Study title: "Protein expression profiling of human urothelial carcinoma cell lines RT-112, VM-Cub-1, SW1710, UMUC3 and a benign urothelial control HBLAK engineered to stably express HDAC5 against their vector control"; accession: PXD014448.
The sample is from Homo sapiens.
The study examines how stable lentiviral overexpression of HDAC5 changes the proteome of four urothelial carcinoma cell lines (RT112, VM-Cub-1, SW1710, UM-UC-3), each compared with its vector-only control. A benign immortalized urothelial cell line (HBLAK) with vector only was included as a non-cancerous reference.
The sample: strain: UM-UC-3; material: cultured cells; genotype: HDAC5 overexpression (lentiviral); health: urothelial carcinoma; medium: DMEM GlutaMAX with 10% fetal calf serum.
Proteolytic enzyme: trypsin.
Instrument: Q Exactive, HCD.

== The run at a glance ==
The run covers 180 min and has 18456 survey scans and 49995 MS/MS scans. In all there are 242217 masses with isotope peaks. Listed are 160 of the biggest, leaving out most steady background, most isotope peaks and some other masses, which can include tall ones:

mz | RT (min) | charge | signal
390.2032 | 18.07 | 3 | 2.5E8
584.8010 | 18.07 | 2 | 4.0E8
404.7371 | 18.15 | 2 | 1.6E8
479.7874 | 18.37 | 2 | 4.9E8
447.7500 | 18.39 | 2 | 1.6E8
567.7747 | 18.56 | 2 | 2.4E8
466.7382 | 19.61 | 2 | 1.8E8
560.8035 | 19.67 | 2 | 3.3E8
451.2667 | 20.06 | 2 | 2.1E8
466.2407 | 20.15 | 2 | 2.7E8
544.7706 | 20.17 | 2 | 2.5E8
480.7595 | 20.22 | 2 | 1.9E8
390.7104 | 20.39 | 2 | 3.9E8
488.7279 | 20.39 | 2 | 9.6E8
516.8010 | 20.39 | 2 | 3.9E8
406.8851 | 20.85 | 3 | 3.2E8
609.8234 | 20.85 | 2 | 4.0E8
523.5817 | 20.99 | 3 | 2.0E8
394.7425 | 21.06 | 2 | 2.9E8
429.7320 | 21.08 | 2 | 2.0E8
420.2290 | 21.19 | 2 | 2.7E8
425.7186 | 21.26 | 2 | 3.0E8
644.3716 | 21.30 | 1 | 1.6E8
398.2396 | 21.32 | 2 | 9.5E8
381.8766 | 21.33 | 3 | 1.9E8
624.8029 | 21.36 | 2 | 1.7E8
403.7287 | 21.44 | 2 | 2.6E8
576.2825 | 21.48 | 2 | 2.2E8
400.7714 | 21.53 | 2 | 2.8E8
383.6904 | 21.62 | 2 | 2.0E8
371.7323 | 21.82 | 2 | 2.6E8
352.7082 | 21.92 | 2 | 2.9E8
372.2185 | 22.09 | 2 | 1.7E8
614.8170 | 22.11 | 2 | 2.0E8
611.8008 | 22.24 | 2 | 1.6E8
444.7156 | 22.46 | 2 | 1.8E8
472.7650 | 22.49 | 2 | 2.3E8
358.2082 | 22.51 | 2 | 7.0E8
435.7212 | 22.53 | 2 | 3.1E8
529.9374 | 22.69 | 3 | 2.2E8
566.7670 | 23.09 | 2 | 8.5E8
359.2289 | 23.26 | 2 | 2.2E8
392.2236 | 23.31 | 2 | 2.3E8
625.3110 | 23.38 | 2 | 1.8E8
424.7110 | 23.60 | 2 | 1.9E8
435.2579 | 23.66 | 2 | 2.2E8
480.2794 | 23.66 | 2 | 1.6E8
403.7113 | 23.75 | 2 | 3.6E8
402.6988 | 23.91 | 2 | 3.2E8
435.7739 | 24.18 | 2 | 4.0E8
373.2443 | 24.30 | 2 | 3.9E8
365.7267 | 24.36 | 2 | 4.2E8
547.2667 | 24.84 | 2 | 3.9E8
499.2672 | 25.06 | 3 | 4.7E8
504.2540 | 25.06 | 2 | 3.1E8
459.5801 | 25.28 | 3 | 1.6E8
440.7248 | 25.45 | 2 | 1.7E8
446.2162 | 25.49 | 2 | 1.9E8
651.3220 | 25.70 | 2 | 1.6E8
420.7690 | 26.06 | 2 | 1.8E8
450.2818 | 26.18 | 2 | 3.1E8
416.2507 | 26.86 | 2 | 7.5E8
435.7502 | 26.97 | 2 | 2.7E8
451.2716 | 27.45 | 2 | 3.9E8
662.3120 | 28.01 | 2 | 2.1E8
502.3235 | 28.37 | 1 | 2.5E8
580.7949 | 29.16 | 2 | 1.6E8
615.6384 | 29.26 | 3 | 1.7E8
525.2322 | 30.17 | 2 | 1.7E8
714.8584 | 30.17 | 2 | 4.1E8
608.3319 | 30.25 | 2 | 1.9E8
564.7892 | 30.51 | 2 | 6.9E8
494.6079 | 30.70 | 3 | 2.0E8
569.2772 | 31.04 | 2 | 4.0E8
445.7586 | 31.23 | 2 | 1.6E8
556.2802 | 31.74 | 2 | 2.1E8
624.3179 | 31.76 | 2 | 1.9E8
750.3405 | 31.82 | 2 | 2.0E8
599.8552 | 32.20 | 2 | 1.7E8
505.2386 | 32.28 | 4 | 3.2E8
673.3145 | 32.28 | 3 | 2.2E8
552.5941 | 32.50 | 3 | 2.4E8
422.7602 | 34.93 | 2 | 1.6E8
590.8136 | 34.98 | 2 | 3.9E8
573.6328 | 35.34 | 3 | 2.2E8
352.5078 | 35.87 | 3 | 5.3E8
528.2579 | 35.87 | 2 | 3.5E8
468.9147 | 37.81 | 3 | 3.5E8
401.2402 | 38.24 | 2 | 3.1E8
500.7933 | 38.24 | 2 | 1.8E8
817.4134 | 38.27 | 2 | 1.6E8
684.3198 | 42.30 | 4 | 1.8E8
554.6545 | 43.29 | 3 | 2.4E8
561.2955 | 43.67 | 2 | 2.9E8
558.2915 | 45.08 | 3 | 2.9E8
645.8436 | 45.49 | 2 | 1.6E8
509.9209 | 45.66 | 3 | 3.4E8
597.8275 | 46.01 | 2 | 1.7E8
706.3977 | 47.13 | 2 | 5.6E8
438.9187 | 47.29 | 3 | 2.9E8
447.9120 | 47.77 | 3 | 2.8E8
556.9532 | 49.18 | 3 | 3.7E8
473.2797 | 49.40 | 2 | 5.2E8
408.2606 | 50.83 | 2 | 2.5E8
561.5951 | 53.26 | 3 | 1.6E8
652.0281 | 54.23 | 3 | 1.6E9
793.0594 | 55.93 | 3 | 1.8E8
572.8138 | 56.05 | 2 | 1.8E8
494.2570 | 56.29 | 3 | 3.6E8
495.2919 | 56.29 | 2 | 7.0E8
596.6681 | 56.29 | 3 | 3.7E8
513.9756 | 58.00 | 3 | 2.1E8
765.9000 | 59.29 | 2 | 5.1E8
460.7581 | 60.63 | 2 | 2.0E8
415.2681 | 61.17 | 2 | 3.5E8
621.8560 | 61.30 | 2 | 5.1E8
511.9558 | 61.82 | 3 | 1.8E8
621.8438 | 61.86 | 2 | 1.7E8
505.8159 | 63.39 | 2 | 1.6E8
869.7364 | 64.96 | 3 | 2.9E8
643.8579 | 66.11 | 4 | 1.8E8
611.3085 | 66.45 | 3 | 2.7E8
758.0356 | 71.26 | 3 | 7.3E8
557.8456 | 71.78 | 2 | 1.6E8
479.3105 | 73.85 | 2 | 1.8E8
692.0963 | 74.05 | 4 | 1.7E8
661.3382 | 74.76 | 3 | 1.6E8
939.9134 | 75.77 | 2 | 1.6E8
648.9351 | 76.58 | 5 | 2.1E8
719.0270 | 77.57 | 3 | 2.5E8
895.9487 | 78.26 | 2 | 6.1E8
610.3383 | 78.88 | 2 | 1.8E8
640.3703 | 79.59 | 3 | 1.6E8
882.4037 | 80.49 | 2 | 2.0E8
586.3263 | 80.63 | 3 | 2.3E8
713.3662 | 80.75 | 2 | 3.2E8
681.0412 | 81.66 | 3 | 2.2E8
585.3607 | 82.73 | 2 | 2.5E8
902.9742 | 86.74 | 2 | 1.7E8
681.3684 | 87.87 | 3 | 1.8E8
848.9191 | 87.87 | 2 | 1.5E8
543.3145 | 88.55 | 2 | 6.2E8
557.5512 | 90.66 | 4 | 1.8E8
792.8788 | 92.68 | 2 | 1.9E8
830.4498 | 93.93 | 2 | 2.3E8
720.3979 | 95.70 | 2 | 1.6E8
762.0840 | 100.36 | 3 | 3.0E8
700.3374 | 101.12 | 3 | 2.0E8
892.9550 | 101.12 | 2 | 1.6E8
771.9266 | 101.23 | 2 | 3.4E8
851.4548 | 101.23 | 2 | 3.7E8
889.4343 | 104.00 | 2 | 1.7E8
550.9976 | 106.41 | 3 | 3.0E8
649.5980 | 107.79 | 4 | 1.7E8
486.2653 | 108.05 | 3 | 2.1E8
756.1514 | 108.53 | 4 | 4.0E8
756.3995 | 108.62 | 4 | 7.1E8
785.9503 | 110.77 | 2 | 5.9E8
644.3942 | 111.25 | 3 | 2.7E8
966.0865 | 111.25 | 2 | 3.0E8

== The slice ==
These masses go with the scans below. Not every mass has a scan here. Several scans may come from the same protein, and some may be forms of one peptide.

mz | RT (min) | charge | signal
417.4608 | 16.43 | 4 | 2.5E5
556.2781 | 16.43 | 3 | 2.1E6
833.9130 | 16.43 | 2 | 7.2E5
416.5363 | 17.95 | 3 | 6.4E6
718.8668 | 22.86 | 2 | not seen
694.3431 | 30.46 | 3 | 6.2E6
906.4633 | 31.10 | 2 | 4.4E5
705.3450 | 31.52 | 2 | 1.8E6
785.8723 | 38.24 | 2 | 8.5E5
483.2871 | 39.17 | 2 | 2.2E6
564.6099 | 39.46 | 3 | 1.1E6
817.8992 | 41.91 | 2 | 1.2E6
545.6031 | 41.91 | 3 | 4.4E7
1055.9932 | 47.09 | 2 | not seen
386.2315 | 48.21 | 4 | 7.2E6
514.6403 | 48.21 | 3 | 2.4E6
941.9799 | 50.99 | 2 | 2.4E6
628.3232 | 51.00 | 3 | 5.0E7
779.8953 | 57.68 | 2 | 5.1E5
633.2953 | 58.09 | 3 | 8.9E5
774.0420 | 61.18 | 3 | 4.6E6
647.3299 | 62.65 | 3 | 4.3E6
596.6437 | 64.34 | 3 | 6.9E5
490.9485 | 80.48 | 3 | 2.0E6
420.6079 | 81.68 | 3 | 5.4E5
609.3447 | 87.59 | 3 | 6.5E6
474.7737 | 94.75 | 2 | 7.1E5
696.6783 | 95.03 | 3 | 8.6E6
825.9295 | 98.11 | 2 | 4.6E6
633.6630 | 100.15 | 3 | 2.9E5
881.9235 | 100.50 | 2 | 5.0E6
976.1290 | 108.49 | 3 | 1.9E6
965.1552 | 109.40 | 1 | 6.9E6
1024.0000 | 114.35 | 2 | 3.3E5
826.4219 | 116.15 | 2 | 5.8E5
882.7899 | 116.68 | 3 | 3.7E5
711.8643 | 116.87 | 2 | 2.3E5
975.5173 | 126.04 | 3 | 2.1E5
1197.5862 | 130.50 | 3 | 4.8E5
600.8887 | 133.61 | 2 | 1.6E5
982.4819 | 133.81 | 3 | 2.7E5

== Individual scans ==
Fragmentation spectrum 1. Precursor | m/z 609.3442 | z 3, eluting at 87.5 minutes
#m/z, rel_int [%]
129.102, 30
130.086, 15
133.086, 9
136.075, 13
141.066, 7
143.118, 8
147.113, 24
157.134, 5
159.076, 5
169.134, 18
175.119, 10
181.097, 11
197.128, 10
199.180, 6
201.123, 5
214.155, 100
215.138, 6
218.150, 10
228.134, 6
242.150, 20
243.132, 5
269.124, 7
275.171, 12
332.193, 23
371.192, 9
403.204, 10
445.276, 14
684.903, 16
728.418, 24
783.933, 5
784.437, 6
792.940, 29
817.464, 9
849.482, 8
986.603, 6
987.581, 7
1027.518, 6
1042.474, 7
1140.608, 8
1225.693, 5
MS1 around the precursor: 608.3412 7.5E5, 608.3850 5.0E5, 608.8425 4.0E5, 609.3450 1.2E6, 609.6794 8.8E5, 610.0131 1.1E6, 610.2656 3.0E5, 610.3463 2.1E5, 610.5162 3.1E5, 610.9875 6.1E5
Peak assignments:
y1	147.113
y2	218.150
y3	275.171
y4	332.193
y5	445.276
y10	986.603
y13^2	684.903
y14^2	728.418
y15^2	792.940
y16^2	849.482
b2	242.150
b3	371.192
y1-18	129.102
y1-17	130.086
y2-17	201.123
y15-18^2	783.933
a2	214.155
int LE-28	215.138
int LGG	228.134
int LE	243.132
y15-18^2 M+1	784.437
Proposed peptide: (cam)-ALESPERPFLAILGGAK
Match confidence: 90%

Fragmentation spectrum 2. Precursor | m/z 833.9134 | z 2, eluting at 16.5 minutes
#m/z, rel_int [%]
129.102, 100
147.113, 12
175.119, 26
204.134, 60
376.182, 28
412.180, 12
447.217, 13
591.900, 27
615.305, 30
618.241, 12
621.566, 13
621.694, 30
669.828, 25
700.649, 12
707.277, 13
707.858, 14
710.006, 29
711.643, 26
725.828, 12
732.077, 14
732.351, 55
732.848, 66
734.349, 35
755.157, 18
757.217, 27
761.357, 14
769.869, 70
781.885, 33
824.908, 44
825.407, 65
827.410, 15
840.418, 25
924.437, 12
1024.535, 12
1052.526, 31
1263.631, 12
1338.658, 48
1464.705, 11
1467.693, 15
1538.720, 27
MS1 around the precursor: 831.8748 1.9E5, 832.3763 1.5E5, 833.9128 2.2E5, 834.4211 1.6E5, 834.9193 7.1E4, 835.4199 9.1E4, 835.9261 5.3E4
Peak assignments:
y1	147.113
y2	204.134
y4	376.182
y5	447.217
y7	615.305
y10	840.418
y17	1338.658
y17^2	669.828
y18	1467.693
y18^2	734.349
y19	1538.720
y19^2	769.869
b10	827.410
b13	1052.526
b18^2	732.351
y1-18	129.102
y18-17^2	725.828
y19-17^2	761.357
precursor-18^2	824.908
precursor-17^2	825.407
int PAAGD	412.180
b18^2 M+1	732.848
Proposed peptide: KAEGGGGGGRPGAPAAGDGK
Match confidence: 90%

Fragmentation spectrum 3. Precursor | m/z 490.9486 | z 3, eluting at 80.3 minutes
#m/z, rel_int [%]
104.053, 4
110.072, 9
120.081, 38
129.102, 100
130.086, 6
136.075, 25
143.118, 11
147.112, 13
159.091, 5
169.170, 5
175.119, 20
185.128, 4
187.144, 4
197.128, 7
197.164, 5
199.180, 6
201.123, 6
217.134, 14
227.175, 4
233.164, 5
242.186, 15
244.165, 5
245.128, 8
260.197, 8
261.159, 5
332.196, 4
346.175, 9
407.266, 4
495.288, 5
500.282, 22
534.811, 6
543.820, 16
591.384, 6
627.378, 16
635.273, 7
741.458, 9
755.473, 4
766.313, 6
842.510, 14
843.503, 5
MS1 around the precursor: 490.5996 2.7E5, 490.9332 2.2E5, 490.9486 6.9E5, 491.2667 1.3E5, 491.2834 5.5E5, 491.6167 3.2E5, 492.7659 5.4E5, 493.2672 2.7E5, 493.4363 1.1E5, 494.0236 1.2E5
Peak assignments:
y1	175.119
y4	500.282
y6	741.458
y7	842.510
y8^2	495.288
y9^2	543.820
b9^2	534.811
a1	129.102
a2	242.186
int PF-28	217.134
int PF	245.128
int PFT	346.175
Imm-F	120.081
Proposed peptide: (cam)-VLDPFTIKPLDR
Match confidence: 70%
Competing matches: another sequence or form - 30%

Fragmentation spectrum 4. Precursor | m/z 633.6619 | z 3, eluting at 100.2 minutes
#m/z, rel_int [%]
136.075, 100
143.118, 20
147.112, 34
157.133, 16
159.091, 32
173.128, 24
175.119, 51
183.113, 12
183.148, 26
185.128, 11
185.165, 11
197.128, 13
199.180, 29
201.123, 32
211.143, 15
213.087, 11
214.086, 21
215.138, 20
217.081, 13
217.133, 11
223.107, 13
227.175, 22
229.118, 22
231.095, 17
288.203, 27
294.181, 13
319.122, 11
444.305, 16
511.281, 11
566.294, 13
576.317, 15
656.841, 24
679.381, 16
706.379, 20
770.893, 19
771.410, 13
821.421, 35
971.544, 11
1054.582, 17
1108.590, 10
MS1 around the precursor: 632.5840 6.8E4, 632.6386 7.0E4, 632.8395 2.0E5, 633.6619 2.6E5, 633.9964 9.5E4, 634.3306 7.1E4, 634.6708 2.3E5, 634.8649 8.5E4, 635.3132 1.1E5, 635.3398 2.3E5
Peak assignments:
y1	175.119
y3	444.305
y7^2	511.281
y9^2	656.841
y10^2	706.379
y11^2	770.893
y12^2	821.421
Imm-Y	136.075
Imm-W	159.091
Proposed peptide: SGLTEVYQWYLDLRR
Match confidence: 99%

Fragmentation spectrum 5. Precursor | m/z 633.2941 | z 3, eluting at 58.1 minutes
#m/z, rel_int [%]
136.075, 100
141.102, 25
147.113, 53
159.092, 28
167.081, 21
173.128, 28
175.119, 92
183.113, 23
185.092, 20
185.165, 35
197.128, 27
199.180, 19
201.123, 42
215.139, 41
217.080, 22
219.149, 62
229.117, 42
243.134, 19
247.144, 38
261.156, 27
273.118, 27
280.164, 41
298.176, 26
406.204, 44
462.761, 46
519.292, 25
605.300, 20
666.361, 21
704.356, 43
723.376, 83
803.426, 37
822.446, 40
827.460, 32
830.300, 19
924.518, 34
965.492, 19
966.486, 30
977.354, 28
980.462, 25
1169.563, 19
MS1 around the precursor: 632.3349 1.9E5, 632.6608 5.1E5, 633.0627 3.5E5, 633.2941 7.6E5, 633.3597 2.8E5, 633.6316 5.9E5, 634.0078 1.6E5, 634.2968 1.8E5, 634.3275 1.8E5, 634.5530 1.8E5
Peak assignments:
y1	175.119
y4	406.204
y5	519.292
y6	666.361
y7	723.376
y8	822.446
b7	830.300
b8	977.354
Proposed peptide: M(ox)AEEHSEFVVGFISGSR
Match confidence: 99%

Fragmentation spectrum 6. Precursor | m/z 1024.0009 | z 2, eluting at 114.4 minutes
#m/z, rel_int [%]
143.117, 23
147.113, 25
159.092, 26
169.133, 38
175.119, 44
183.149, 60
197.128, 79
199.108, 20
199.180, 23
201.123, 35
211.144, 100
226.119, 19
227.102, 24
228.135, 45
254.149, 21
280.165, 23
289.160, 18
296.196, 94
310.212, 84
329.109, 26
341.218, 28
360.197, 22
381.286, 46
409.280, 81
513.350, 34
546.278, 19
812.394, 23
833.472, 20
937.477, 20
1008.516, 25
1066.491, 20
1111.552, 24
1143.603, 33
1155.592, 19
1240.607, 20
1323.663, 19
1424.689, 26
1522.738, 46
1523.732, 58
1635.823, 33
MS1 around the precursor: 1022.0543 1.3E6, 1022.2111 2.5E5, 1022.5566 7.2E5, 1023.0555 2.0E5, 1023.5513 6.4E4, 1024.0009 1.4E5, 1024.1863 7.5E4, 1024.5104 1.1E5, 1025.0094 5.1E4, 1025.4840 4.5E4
Peak assignments:
y1	175.119
y3	289.160
y4	360.197
y5	546.278
y10	1111.552
y11	1240.607
b2	201.123
y13-64	1424.689
b3-18	254.149
Imm-W	159.092
Proposed peptide: LSASSLTM(ox)ESFAFLWAGGR
Match confidence: 90%

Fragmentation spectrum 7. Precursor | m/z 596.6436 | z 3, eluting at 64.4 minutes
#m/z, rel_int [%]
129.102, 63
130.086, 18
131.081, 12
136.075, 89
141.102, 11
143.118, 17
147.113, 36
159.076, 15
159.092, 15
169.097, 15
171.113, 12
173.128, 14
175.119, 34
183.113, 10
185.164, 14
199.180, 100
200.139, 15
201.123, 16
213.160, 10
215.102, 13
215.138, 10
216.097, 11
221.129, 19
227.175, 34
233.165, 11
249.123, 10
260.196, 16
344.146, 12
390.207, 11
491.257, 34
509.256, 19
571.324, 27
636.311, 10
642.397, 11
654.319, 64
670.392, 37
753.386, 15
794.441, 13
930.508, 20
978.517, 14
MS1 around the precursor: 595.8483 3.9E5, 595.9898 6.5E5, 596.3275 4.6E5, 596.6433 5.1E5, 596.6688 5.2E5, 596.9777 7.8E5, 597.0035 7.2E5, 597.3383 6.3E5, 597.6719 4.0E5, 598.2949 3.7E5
Peak assignments: no assignments
Proposed peptide: no confident match

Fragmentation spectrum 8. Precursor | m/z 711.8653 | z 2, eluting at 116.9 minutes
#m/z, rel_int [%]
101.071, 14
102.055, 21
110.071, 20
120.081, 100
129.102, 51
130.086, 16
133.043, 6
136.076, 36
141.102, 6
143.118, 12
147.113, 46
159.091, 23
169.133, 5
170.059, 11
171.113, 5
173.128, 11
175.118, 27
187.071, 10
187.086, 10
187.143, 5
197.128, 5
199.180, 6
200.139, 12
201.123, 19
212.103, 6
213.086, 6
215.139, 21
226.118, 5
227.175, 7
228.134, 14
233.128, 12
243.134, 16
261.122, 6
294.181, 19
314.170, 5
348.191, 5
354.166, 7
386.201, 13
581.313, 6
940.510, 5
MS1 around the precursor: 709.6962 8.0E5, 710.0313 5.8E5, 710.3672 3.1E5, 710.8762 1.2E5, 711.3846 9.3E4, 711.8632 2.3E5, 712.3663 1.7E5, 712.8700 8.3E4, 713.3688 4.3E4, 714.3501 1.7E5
Peak assignments:
y1	147.113
y2	294.181
y8	940.510
b3	354.166
y1-18	129.102
y1-17	130.086
a2	213.086
int LEA	314.170
int YLA	348.191
Imm-Q	101.071
Imm-E	102.055
Imm-F	120.081
Imm-Y	136.076
Proposed peptide: (pyro)-QELEAEYLAVFK
Match confidence: 90%

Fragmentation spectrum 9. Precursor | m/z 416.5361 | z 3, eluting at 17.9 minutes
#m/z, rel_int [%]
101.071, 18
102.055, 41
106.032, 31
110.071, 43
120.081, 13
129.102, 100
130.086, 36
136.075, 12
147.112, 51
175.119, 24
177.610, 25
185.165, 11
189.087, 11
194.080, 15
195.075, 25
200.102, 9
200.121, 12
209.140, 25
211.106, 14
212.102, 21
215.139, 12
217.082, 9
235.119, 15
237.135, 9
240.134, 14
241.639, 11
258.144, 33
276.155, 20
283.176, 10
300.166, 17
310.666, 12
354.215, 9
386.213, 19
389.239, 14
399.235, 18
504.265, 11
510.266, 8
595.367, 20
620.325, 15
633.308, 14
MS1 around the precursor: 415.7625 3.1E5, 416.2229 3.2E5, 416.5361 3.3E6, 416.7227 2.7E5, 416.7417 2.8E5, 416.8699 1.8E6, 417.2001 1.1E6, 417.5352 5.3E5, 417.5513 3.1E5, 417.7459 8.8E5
Peak assignments:
y1	147.112
y2	276.155
y3	389.239
y4	504.265
y5	633.308
y1-18	129.102
y1-17	130.086
y2-18	258.144
a1	101.071
Imm-E	102.055
Proposed peptide: (cam)-AQMVQEDLEK
Match confidence: 35%
Competing matches: AQM(cam)VQEDLEK - 25%; another sequence or form - 40%
The site of the modification is ambiguous.

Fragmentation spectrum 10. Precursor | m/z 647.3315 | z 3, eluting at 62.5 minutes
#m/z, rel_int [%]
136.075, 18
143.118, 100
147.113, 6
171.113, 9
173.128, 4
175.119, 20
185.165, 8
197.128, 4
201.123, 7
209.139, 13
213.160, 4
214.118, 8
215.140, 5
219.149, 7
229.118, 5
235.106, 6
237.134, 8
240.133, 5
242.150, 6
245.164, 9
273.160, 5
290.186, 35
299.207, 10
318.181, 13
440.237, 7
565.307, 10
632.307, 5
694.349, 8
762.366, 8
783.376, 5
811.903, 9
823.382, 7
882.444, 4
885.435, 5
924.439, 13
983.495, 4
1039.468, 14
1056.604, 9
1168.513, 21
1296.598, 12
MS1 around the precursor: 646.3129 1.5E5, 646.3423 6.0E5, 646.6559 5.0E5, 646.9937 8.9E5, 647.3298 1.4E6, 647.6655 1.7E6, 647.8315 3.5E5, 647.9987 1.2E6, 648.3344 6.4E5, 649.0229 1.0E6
Peak assignments:
y1	175.119
y4	565.307
y5	694.349
y6	823.382
y7	924.439
y8	1039.468
y9	1168.513
y10	1296.598
y13^2	762.366
y14^2	811.903
y15^2	885.435
b1	171.113
b2	318.181
a1	143.118
a2	290.186
int VGG	214.118
int GIK	299.207
Imm-Y	136.075
Proposed peptide: (cam)-IFVGGIKEDTEEYNLR
Match confidence: 85%
Competing matches: another sequence or form - 15%

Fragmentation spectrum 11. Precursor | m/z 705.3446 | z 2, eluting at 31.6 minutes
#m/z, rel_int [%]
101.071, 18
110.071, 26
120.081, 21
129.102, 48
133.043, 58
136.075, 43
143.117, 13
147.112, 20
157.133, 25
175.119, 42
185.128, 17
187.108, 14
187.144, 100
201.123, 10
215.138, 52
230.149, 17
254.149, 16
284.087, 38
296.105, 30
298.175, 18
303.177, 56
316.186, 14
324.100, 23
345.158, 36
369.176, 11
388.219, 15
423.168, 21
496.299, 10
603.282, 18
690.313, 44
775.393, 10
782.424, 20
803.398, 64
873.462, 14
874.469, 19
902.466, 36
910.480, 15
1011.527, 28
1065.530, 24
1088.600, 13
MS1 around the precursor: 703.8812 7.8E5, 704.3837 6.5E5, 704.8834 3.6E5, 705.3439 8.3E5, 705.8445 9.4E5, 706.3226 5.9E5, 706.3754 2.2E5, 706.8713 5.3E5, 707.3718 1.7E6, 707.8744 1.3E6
Peak assignments:
y1	175.119
y2	303.177
y5	603.282
y6	690.313
y7	803.398
y8	902.466
y9	1065.530
b2	185.128
b3	345.158
a2	157.133
int C(cam)YV	423.168
Imm-Q	101.071
Imm-C(cam)	133.043
Imm-Y	136.075
Proposed peptide: ALC(cam)YVISGQDQR
Match confidence: 99%

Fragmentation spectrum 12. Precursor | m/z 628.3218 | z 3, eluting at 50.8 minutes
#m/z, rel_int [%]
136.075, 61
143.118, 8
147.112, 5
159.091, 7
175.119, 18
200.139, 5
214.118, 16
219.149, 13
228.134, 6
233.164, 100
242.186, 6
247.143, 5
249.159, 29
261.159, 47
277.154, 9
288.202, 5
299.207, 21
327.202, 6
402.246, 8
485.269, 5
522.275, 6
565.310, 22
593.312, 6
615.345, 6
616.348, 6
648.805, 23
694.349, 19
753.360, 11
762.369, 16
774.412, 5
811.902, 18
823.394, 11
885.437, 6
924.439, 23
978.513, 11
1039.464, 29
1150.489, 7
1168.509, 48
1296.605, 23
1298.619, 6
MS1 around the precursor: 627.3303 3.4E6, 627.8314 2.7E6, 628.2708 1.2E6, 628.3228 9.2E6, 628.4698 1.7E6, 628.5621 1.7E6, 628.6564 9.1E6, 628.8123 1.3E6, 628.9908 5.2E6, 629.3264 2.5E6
Against scan 10, this peptide measures about 57.03 Da lighter. The peaks in common include scan 10's y6, y7, y8, y9, y10, y13^2, y14^2 and y15^2. Moved by the same mass: scan 10's b2 to 261.159.
Peak assignments:
y1	175.119
y2	288.202
y3	402.246
y4	565.310
y5	694.349
y6	823.394
y7	924.439
y8	1039.464
y9	1168.509
y10	1296.605
y10^2	648.805
y13^2	762.369
y14^2	811.902
y15^2	885.437
b2	261.159
y9-18	1150.489
y13-18^2	753.360
b10-17^2	522.275
a2	233.164
int NL-28	200.139
int VGG	214.118
int FV-28	219.149
int NL	228.134
int IK	242.186
int FV	247.143
int GIK	299.207
int VGGI	327.202
Imm-Y	136.075
Proposed peptide: IFVGGIKEDTEEYNLR
Match confidence: 99%

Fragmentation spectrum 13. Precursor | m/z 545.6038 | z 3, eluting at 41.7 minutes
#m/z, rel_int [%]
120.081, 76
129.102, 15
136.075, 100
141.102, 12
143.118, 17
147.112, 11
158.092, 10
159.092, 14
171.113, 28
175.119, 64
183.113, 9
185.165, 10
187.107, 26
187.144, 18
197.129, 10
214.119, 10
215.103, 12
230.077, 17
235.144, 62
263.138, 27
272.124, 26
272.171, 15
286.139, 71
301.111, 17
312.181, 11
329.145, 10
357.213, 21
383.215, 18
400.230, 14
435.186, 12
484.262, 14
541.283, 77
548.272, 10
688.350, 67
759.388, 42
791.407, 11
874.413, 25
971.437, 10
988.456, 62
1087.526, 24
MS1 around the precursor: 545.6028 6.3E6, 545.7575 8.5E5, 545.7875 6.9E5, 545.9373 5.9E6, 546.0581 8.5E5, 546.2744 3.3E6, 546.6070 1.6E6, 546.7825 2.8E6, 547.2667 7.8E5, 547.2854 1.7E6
Peak assignments:
y1	175.119
y2	312.181
y3	383.215
y4	484.262
y5	541.283
y6	688.350
y7	759.388
y8	874.413
y9	988.456
y10	1087.526
b2	171.113
b3	286.139
b5	548.272
y1-17	158.092
y9-17	971.437
a2	143.118
int DV-28	187.107
int VN	214.119
int DV	215.103
int ND	230.077
int VY-28	235.144
int VY	263.138
int GDV	272.124
int NDA	301.111
int VND	329.145
int GDVY	435.186
Imm-F	120.081
Imm-Y	136.075
Proposed peptide: LGDVYVNDAFGTAHR
Match confidence: 99%

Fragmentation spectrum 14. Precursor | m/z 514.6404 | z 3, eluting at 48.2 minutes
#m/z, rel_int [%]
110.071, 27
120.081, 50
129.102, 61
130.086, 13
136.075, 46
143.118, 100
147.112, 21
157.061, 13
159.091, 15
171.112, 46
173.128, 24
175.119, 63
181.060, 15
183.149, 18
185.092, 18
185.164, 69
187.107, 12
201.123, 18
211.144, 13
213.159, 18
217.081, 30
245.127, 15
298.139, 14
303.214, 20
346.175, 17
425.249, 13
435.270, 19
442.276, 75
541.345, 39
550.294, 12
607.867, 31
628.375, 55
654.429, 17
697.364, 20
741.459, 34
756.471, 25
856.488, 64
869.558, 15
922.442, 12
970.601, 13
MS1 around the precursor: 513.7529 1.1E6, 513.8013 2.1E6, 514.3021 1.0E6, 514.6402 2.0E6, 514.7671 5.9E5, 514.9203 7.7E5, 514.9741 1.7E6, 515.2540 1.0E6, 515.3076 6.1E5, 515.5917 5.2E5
Peak assignments:
y1	147.112
y2	303.214
y5	628.375
y6	756.471
y7	869.558
y8	970.601
y10^2	607.867
b2	213.159
y1-18	129.102
y1-17	130.086
a2	185.164
int PFT	346.175
Imm-F	120.081
Proposed peptide: VLDPFTIKPLDRK
Match confidence: 99%

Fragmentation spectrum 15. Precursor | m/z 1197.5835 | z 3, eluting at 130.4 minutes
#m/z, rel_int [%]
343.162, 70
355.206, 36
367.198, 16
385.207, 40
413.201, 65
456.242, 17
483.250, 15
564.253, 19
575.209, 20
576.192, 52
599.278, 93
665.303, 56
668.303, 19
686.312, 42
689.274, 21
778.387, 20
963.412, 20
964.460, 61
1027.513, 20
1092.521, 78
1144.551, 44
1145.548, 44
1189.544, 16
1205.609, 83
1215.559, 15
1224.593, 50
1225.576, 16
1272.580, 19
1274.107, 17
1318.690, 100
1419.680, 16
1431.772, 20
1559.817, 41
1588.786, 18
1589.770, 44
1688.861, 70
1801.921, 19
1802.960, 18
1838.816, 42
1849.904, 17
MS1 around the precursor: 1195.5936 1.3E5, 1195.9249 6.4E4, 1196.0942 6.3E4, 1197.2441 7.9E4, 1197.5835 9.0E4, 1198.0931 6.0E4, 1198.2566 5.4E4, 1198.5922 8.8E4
Peak assignments:
y22^2	1224.593
y23^2	1274.107
y29^2	1589.770
b4	413.201
b5	599.278
b6	686.312
b24^2	1272.580
b6-18	668.303
a4	385.207
Proposed peptide: (pyro)-QTSLWSLSSAVPSQSSIHSFDSDLESLC(cam)NALLK
Match confidence: 60%
Competing matches: another sequence or form - 40%

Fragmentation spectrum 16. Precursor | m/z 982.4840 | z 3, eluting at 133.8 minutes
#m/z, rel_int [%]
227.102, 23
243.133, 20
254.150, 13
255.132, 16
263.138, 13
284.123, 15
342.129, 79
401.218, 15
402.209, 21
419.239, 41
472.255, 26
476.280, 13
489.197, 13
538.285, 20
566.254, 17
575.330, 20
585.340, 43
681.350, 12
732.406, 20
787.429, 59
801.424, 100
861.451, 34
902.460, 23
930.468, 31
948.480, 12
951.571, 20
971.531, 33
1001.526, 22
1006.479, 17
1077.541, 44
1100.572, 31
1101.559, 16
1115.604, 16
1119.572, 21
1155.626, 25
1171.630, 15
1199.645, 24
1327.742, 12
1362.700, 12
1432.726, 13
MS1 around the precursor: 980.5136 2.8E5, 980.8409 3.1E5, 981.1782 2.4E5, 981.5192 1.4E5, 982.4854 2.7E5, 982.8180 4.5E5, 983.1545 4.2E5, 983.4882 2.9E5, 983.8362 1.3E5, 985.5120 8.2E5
Peak assignments:
y3	419.239
y5	575.330
y7	801.424
y9	971.531
y10	1100.572
y11	1199.645
y12	1362.700
b2	254.150
b3	401.218
b4	472.255
b5	585.340
b6	732.406
b7	861.451
b8	948.480
y3-17	402.209
b8-18	930.468
b9-18	1077.541
int PE	227.102
int YV	263.138
int PEG	284.123
int PED	342.129
int FPED	489.197
Proposed peptide: (cam)-VPFALFESFPEDFYVEGLPEGVPFR
Match confidence: 75%
Competing matches: another sequence or form - 25%

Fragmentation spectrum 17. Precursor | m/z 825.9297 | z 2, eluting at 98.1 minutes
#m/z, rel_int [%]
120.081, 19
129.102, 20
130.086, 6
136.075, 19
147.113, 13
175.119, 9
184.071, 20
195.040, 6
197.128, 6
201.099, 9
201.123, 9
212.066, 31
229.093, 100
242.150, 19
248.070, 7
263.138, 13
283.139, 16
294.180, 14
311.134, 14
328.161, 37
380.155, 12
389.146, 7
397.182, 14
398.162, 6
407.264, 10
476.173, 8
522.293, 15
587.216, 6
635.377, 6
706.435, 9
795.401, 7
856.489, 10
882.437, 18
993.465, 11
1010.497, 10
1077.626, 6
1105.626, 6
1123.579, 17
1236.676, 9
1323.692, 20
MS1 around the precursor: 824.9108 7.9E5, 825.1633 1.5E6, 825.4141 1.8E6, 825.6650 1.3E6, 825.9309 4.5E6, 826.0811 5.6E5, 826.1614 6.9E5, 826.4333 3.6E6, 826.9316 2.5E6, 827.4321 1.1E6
Peak assignments:
y1	147.113
y2	294.180
y3	407.264
y4	522.293
y5	635.377
y6	795.401
y7	882.437
y8	1010.497
y9	1123.579
y11	1323.692
b2	229.093
b3	328.161
y1-18	129.102
y1-17	130.086
y8-17	993.465
b2-17	212.066
b3-17	311.134
b4-18	397.182
b4-17	398.162
a2	201.099
int SL	201.123
int LQ	242.150
int SC(cam)	248.070
int C(cam)ID	389.146
Imm-F	120.081
Proposed peptide: NNVSLLQSC(cam)IDLFK
Match confidence: 99%

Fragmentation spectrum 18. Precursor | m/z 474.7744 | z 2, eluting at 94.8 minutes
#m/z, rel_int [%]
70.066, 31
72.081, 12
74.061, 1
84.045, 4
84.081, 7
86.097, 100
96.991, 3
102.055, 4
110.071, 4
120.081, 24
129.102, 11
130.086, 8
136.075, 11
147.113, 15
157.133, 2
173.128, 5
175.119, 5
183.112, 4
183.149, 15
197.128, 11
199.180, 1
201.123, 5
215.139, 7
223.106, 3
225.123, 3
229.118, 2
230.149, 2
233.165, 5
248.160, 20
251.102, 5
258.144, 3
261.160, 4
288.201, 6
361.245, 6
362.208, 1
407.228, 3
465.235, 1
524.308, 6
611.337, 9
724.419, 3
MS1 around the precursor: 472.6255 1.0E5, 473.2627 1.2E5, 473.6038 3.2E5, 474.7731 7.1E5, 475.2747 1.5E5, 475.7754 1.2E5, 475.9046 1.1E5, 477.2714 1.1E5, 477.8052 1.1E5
Peak assignments:
y1	147.113
y2	248.160
y3	361.245
y4	524.308
y5	611.337
y6	724.419
b2	225.123
y1-18	129.102
y1-17	130.086
y2-18	230.149
b4-18	407.228
a1	84.045
a2	197.128
int LS-28	173.128
int LS-18	183.112
int LS	201.123
int IT	215.139
int SY-28	223.106
int SY	251.102
int SYIT	465.235
Imm-T	74.061
Imm-K-17	84.081
Imm-L/I	86.097
Imm-Y	136.075
Proposed peptide: (pyro)-QLLSYITK
Match confidence: 99%

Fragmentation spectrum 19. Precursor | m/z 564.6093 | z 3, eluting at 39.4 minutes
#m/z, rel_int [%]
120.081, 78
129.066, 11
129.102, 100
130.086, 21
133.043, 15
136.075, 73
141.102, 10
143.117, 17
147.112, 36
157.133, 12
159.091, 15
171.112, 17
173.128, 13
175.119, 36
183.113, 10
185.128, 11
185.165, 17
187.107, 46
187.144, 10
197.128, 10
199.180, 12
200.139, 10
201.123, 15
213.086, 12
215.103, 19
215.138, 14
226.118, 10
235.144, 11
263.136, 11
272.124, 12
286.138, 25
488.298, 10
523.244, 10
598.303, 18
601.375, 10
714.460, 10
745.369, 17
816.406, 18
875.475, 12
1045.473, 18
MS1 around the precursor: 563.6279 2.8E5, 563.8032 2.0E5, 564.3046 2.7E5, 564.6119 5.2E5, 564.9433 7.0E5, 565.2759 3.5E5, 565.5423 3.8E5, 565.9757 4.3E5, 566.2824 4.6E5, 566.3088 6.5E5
Compared with scan 13, this peptide measures about 57.02 Da heavier. The peaks in common include that scan's b2, b3 and y1. Moved by the same mass: scan 13's y5 to 598.303, y6 to 745.369, y7 to 816.406, y9 to 1045.473.
Peak assignments:
y1	175.119
y5	598.303
y6	745.369
y7	816.406
y9	1045.473
y9^2	523.244
b2	171.112
b3	286.138
a2	143.117
int GDV	272.124
Imm-F	120.081
Imm-Y	136.075
Proposed peptide: LGDVYVNDAFGTAH(cam)R
Match confidence: 70%
Competing matches: another sequence or form - 30%

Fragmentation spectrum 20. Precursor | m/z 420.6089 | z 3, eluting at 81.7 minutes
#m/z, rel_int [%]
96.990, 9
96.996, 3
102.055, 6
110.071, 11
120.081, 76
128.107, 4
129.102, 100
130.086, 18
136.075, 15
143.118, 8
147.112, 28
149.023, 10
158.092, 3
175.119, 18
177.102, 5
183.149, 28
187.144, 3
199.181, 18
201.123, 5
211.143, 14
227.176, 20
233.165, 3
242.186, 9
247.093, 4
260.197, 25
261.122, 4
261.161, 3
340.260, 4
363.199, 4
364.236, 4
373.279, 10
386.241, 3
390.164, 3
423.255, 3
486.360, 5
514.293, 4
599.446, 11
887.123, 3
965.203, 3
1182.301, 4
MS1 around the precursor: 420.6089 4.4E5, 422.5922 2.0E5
Peak assignments:
y1	147.112
y2	260.197
y3	373.279
y3^2	187.144
y4	486.360
y5	599.446
b4	386.241
b6	514.293
y1-18	129.102
y1-17	130.086
y2-18	242.186
int LLL	340.260
Imm-F	120.081
Proposed peptide: KSAVAGFLLLLK
Match confidence: 99%

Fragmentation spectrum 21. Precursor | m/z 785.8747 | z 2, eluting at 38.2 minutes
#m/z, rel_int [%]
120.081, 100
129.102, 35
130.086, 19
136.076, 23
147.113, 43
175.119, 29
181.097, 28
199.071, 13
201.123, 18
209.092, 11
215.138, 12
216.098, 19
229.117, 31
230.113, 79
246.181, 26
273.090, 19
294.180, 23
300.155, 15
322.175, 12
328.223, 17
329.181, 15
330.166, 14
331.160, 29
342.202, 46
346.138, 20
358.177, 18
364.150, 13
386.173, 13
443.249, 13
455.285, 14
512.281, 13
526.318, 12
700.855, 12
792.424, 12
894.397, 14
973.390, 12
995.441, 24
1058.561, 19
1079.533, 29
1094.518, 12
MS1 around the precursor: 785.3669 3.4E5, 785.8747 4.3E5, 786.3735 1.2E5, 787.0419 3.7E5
Peak assignments:
y1	147.113
y2	246.181
y8	894.397
y9	995.441
y10	1094.518
b3	364.150
y1-18	129.102
y1-17	130.086
b2-18	199.071
b3-18	346.138
Imm-F	120.081
Proposed peptide: ESFLVTGSQDC(cam)TVK
Match confidence: 90%

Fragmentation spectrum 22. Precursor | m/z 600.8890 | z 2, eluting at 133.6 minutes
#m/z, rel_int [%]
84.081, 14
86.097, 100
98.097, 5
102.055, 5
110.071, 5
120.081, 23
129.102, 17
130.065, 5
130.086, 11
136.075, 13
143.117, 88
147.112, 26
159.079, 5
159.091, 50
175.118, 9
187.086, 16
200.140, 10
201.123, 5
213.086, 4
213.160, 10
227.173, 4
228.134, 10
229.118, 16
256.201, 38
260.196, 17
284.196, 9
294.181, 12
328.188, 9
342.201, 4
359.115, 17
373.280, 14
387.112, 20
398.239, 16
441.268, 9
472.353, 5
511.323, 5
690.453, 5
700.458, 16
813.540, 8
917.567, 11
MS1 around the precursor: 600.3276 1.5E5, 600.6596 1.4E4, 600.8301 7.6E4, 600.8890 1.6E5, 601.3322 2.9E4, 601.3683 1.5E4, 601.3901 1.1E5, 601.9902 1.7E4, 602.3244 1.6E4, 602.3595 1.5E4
Peak assignments:
y1	147.112
y2	294.181
y6	690.453
b2	284.196
b3	398.239
b4	511.323
y1-18	129.102
y1-17	130.086
a1	143.117
a2	256.201
int LN-28	200.140
int IL	227.173
int LN	228.134
Imm-K-17	84.081
Imm-L/I	86.097
Imm-F	120.081
Proposed peptide: (cam)-LLNILGLIFK
Match confidence: 75%
Competing matches: another sequence or form - 25%

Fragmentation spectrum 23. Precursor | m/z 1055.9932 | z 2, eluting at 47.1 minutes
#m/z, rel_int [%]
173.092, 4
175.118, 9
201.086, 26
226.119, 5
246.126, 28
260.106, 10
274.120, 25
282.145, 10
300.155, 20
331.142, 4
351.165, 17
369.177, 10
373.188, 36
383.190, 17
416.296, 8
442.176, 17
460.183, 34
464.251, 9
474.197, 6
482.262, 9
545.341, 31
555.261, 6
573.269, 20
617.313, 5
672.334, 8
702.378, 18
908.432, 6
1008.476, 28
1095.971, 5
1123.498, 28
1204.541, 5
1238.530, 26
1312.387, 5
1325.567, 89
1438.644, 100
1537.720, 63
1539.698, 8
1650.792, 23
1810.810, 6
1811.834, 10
Peak assignments: no assignments
Proposed peptide: no peptide assigned

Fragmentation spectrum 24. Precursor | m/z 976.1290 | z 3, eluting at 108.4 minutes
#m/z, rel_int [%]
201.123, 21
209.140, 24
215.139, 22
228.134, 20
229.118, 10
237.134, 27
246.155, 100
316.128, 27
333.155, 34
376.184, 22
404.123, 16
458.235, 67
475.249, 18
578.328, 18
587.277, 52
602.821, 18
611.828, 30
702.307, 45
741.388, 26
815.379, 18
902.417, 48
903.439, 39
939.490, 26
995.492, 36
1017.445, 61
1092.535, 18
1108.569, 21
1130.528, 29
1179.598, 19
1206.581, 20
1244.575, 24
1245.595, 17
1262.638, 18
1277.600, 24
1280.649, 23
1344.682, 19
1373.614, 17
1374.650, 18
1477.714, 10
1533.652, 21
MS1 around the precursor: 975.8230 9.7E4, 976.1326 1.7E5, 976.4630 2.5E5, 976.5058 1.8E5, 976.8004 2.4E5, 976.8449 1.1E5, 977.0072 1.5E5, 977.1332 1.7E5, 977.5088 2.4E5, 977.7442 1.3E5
Peak assignments:
y2	246.155
y4	458.235
y5	587.277
y6	702.307
y7	815.379
y8	902.417
y9	1017.445
y10	1130.528
y11	1244.575
y12	1373.614
y13	1533.652
b8	995.492
b9	1108.569
b10	1179.598
b11	1280.649
b11-18	1262.638
int SI	201.123
int TL	215.139
int NL	228.134
int LD	229.118
int C(cam)EN	404.123
Proposed peptide: YPNKYESIIATLC(cam)ENLDSLDEPDAR
Match confidence: 99%

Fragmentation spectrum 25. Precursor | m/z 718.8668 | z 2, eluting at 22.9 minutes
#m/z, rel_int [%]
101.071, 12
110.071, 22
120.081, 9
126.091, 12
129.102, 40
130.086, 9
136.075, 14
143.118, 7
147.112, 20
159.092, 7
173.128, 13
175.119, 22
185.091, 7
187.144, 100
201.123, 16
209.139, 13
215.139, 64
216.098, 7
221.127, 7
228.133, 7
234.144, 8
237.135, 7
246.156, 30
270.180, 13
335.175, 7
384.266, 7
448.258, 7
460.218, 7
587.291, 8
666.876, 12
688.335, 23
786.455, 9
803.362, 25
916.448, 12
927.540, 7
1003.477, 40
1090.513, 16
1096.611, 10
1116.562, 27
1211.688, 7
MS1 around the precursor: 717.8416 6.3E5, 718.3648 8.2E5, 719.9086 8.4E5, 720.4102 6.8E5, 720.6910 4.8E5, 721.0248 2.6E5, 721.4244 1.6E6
Peak assignments:
y1	147.112
y2	234.144
b9	1090.513
y1-18	129.102
y1-17	130.086
Imm-Q	101.071
Imm-Y	136.075
Proposed peptide: RVEGIQYEDISK
Match confidence: 65%
Competing matches: PFC(cam)QLEITLMGK - 10%; another sequence or form - 25%
The evidence is split between these peptides.

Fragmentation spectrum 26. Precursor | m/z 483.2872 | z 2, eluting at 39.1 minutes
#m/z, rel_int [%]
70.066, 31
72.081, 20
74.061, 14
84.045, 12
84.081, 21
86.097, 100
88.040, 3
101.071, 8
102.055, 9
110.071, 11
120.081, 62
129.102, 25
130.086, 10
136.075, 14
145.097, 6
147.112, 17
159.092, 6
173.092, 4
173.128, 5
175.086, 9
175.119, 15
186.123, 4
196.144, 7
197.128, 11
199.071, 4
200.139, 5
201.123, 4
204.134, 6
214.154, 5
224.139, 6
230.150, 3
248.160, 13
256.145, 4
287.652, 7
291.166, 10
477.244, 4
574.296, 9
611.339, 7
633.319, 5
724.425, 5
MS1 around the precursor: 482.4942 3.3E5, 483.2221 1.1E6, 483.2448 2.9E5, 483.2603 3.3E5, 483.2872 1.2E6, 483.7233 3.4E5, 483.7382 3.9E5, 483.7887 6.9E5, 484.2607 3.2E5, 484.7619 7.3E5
Against scan 18, the neutral mass is about 17.03 Da heavier. The peaks in common include that scan's y1, y2, y5 and y6.
Peak assignments:
y1	147.112
y2	248.160
y5	611.339
y6	724.425
y1-18	129.102
y1-17	130.086
y2-18	230.150
b2-18	224.139
a1	101.071
a2	214.154
Imm-T	74.061
Imm-Q-17	84.045
Imm-K-17	84.081
Imm-L/I	86.097
Imm-Y	136.075
Proposed peptide: QLLSYITK
Match confidence: 99%

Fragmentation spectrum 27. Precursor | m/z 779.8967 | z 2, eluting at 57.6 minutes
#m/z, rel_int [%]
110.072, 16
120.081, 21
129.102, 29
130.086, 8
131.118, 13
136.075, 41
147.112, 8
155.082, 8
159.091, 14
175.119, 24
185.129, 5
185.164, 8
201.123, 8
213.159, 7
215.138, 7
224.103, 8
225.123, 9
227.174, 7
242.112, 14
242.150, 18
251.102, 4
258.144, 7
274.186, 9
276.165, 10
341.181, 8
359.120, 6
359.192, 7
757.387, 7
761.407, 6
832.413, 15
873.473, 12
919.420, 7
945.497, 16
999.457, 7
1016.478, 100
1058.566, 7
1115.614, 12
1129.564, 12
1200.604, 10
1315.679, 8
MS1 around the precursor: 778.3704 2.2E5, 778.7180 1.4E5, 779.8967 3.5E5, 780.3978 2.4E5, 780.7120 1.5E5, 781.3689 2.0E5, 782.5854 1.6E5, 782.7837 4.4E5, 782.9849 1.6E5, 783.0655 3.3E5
Peak assignments:
y1	175.119
y2	276.165
y8	919.420
y9	1016.478
y10	1129.564
y11	1200.604
b4	359.192
y9-17	999.457
b2-18	155.082
b3-18	242.112
b4-18	341.181
int AL	185.129
int SVA	258.144
Imm-W	159.091
Proposed peptide: ATSVALPGWSPSETR
Match confidence: 90%

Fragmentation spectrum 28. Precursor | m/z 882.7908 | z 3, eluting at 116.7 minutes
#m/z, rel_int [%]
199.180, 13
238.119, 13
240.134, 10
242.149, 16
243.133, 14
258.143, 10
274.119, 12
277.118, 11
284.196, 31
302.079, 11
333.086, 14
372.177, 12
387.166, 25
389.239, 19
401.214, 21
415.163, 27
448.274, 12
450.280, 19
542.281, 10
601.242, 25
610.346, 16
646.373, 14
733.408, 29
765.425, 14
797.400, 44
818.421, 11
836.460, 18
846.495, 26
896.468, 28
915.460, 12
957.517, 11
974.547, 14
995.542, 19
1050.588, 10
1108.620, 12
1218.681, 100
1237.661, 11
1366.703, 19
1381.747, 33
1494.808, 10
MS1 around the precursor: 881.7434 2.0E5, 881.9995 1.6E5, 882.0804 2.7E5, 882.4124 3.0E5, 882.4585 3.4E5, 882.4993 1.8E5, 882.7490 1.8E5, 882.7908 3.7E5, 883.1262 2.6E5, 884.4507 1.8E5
Peak assignments:
y3	389.239
y6	646.373
y7	733.408
y8	846.495
y9	974.547
y2-18	258.143
y9-17	957.517
Proposed peptide: FGFSNITGIDYSPSAIQLSGSIIEK as its M+2 isotope
Match confidence: 60%
Competing matches: another sequence or form - 40%

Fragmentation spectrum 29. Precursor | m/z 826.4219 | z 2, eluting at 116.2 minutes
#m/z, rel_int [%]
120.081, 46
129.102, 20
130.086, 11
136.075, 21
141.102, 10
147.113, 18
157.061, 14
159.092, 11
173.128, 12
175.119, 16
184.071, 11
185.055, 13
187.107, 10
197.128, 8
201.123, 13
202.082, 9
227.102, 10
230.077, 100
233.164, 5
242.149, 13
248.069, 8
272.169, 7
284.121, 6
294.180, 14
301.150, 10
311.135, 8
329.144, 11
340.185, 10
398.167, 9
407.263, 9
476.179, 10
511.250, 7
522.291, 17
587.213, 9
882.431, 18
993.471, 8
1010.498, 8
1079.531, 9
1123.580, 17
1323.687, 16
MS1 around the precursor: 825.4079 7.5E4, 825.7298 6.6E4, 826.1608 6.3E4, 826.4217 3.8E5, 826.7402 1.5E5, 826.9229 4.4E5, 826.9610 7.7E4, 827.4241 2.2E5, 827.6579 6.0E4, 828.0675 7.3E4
Against scan 17, the neutral mass is about 0.98 Da heavier. The peaks in common include that scan's y1, y2, y3, y4, y7, y8, y9 and y11. Moved by the same mass: that scan's b2 to 230.077, b3 to 329.144.
Peak assignments:
y1	147.113
y2	294.180
y3	407.263
y4	522.291
y7	882.431
y8	1010.498
y9	1123.580
y11	1323.687
b2	230.077
b3	329.144
y1-18	129.102
y1-17	130.086
y8-17	993.471
b3-18	311.135
b4-18	398.167
b5-18	511.250
a2	202.082
a3	301.150
int SL-28	173.128
int VS	187.107
int SL	201.123
int LQ	242.149
int SC(cam)	248.069
int SC(cam)ID	476.179
Imm-F	120.081
Proposed peptide: N(deam)NVSLLQSC(cam)IDLFK
Match confidence: 55%
Competing matches: NN(deam)VSLLQSC(cam)IDLFK - 45%
The site of the modification is ambiguous.

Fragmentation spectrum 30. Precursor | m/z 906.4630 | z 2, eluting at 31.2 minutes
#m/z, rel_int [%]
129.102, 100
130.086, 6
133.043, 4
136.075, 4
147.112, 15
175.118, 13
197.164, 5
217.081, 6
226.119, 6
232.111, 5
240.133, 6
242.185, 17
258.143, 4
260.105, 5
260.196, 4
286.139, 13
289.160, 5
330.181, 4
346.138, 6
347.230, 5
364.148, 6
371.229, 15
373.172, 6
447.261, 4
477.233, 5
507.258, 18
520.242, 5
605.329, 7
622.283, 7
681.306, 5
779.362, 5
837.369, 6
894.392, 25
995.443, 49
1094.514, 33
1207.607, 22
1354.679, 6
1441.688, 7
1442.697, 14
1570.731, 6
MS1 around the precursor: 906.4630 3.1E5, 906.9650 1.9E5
Relative to scan 21, this peptide measures about 241.18 Da heavier. The peaks in common include that scan's y1, y8, y9 and y10. Shifted by that mass: that scan's b3 to 605.329 (b5 here).
Peak assignments:
y1	147.112
y3	347.230
y4	507.258
y5	622.283
y7	837.369
y8	894.392
y9	995.443
y10	1094.514
y11	1207.607
y12	1354.679
y13	1441.688
y14	1570.731
b2	242.185
b3	371.229
b5	605.329
y1-18	129.102
y1-17	130.086
int ES	217.081
int KE-18	240.133
int KE	258.143
int ESF-18	346.138
int ESF	364.148
int SFLV	447.261
int ESFL	477.233
Imm-C(cam)	133.043
Proposed peptide: LKESFLVTGSQDC(cam)TVK
Match confidence: 99%

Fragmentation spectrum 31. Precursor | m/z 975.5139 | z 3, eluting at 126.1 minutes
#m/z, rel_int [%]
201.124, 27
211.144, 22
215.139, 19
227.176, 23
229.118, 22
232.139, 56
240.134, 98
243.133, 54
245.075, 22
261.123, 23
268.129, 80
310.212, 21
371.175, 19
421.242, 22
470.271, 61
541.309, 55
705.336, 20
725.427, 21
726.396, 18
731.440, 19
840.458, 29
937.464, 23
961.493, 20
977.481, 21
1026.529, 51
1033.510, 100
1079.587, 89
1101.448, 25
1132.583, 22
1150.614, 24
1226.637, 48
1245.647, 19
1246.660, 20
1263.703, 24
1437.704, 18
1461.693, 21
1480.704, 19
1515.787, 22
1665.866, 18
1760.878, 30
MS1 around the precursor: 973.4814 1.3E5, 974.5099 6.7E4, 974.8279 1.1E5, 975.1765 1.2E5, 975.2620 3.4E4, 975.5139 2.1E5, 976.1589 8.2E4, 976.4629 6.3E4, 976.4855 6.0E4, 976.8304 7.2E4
Peak assignments:
y4	470.271
y5	541.309
y7	725.427
y8	840.458
y9	1026.529
y11	1226.637
b2	227.176
b4-18	421.242
int AAP	240.134
Proposed peptide: LLPDGC(cam)TLIVGGEASTLSIWDLAAPTPR as its M+1 isotope
Match confidence: 90%

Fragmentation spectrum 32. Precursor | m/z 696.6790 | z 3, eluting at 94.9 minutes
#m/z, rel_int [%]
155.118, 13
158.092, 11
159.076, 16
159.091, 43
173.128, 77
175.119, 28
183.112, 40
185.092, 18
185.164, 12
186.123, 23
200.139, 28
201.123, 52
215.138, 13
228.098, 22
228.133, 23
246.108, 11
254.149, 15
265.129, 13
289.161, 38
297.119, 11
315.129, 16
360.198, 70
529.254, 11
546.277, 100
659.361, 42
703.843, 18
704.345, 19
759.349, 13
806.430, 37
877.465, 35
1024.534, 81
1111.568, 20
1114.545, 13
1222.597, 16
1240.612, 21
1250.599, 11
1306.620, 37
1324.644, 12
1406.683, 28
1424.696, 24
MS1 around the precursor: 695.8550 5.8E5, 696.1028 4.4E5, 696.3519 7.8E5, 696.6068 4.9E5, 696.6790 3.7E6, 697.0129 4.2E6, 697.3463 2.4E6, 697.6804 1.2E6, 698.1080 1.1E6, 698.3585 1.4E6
Compared with scan 6, the neutral mass is about 41.03 Da heavier. Recurring here: that scan's b2, y1, y3, y4, y5, y10 and y11.
Peak assignments:
y1	175.119
y3	289.161
y4	360.198
y5	546.277
y6	659.361
y7	806.430
y8	877.465
y9	1024.534
y10	1111.568
y11	1240.612
b2	201.123
y1-17	158.092
y5-17	529.254
y5-17^2	265.129
y11-18	1222.597
b2-18	183.112
b3-18	254.149
a2	173.128
int SA	159.076
int LT	215.138
int SAS-18	228.098
int SAS	246.108
Imm-W	159.091
Proposed peptide: LSASSLTM(cam)ESFAFLWAGGR
Match confidence: 65%
Competing matches: another sequence or form - 35%

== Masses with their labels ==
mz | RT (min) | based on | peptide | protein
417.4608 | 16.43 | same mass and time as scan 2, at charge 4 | KAEGGGGGGRPGAPAAGDGK | HNRNPU
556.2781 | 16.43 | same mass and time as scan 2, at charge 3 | KAEGGGGGGRPGAPAAGDGK | HNRNPU
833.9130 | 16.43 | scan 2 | KAEGGGGGGRPGAPAAGDGK | HNRNPU
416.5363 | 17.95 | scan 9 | (cam)-AQMVQEDLEK (only a guess) | MSN, if the peptide is right
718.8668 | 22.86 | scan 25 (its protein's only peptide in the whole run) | RVEGIQYEDISK (uncertain) | KIN, if the peptide is right (rests on one peptide)
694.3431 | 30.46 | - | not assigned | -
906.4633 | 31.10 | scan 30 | LKESFLVTGSQDC(cam)TVK | TBL3
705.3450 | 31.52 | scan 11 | ALC(cam)YVISGQDQR | MAP1S
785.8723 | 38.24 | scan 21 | ESFLVTGSQDC(cam)TVK | TBL3
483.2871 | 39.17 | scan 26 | QLLSYITK | NCAPD2
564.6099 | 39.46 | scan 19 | LGDVYVNDAFGTAH(cam)R (uncertain) | PGK1 (or a close relative), if the peptide is right
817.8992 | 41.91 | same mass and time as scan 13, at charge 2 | LGDVYVNDAFGTAHR | PGK1 (or a close relative)
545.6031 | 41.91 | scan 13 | LGDVYVNDAFGTAHR | PGK1 (or a close relative)
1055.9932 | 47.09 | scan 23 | not assigned | -
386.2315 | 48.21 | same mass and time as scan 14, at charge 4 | VLDPFTIKPLDRK | TKT
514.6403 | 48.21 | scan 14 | VLDPFTIKPLDRK | TKT
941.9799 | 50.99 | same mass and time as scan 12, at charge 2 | IFVGGIKEDTEEYNLR | HNRNPA3
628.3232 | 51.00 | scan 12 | IFVGGIKEDTEEYNLR | HNRNPA3
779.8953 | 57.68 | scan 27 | ATSVALPGWSPSETR | PKN2
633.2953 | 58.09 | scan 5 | M(ox)AEEHSEFVVGFISGSR | UMPS
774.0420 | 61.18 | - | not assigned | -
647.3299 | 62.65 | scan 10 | (cam)-IFVGGIKEDTEEYNLR | HNRNPA3
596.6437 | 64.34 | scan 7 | not assigned | -
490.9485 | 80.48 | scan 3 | (cam)-VLDPFTIKPLDR (uncertain) | TKT, if the peptide is right
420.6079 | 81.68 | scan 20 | KSAVAGFLLLLK | FANCI
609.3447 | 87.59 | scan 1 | (cam)-ALESPERPFLAILGGAK | PGK1
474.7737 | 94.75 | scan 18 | (pyro)-QLLSYITK | NCAPD2
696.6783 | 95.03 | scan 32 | LSASSLTM(cam)ESFAFLWAGGR (uncertain) | HNRNPU, if the peptide is right
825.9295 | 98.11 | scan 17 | NNVSLLQSC(cam)IDLFK | SNX5
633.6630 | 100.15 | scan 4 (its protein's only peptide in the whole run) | SGLTEVYQWYLDLRR | NARS2 (rests on one peptide)
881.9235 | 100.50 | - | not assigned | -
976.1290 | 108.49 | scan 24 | YPNKYESIIATLC(cam)ENLDSLDEPDAR | AP2B1
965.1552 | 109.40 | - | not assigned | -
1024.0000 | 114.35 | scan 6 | LSASSLTM(ox)ESFAFLWAGGR | HNRNPU
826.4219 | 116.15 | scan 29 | N(deam)NVSLLQSC(cam)IDLFK (site uncertain) | SNX5
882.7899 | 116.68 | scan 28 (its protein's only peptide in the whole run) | FGFSNITGIDYSPSAIQLSGSIIEK as its M+2 isotope (uncertain) | EEF1AKMT2, if the peptide is right (rests on one peptide)
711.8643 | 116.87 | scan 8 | (pyro)-QELEAEYLAVFK | SNX5
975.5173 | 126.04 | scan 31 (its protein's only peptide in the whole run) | LLPDGC(cam)TLIVGGEASTLSIWDLAAPTPR as its M+1 isotope | TLE1 (rests on one peptide)
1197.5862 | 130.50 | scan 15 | (pyro)-QTSLWSLSSAVPSQSSIHSFDSDLESLC(cam)NALLK (uncertain) | NUP214, if the peptide is right
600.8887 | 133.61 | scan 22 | (cam)-LLNILGLIFK (uncertain) | NCAPD2, if the peptide is right
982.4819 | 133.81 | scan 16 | (cam)-VPFALFESFPEDFYVEGLPEGVPFR (uncertain) | GTF2I, if the peptide is right

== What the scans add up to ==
- Scans 1 and 13: 2 peptides of Phosphoglycerate kinase 1 (PGK1, P00558). These scans cover residues 157-171 and 200-216 of its 417 residues. 1 of the peptides could also come from a close relative. Scan 19 may belong here too.
- Scans 2 and 6: 2 peptides of Heterogeneous nuclear ribonucleoprotein U (HNRNPU, Q00839). These scans cover residues 215-234 and 306-324 of its 825 residues. Scan 32 may belong here too.
- Scans 8, 17 and 29: 2 peptides of Sorting nexin-5 (SNX5, Q9Y5X3). These scans cover residues 126-137 and 389-402 of its 404 residues.
- Scans 21 and 30: 2 peptides of Transducin beta-like protein 3 (TBL3, Q12788). These scans cover residues 432-447 of its 808 residues.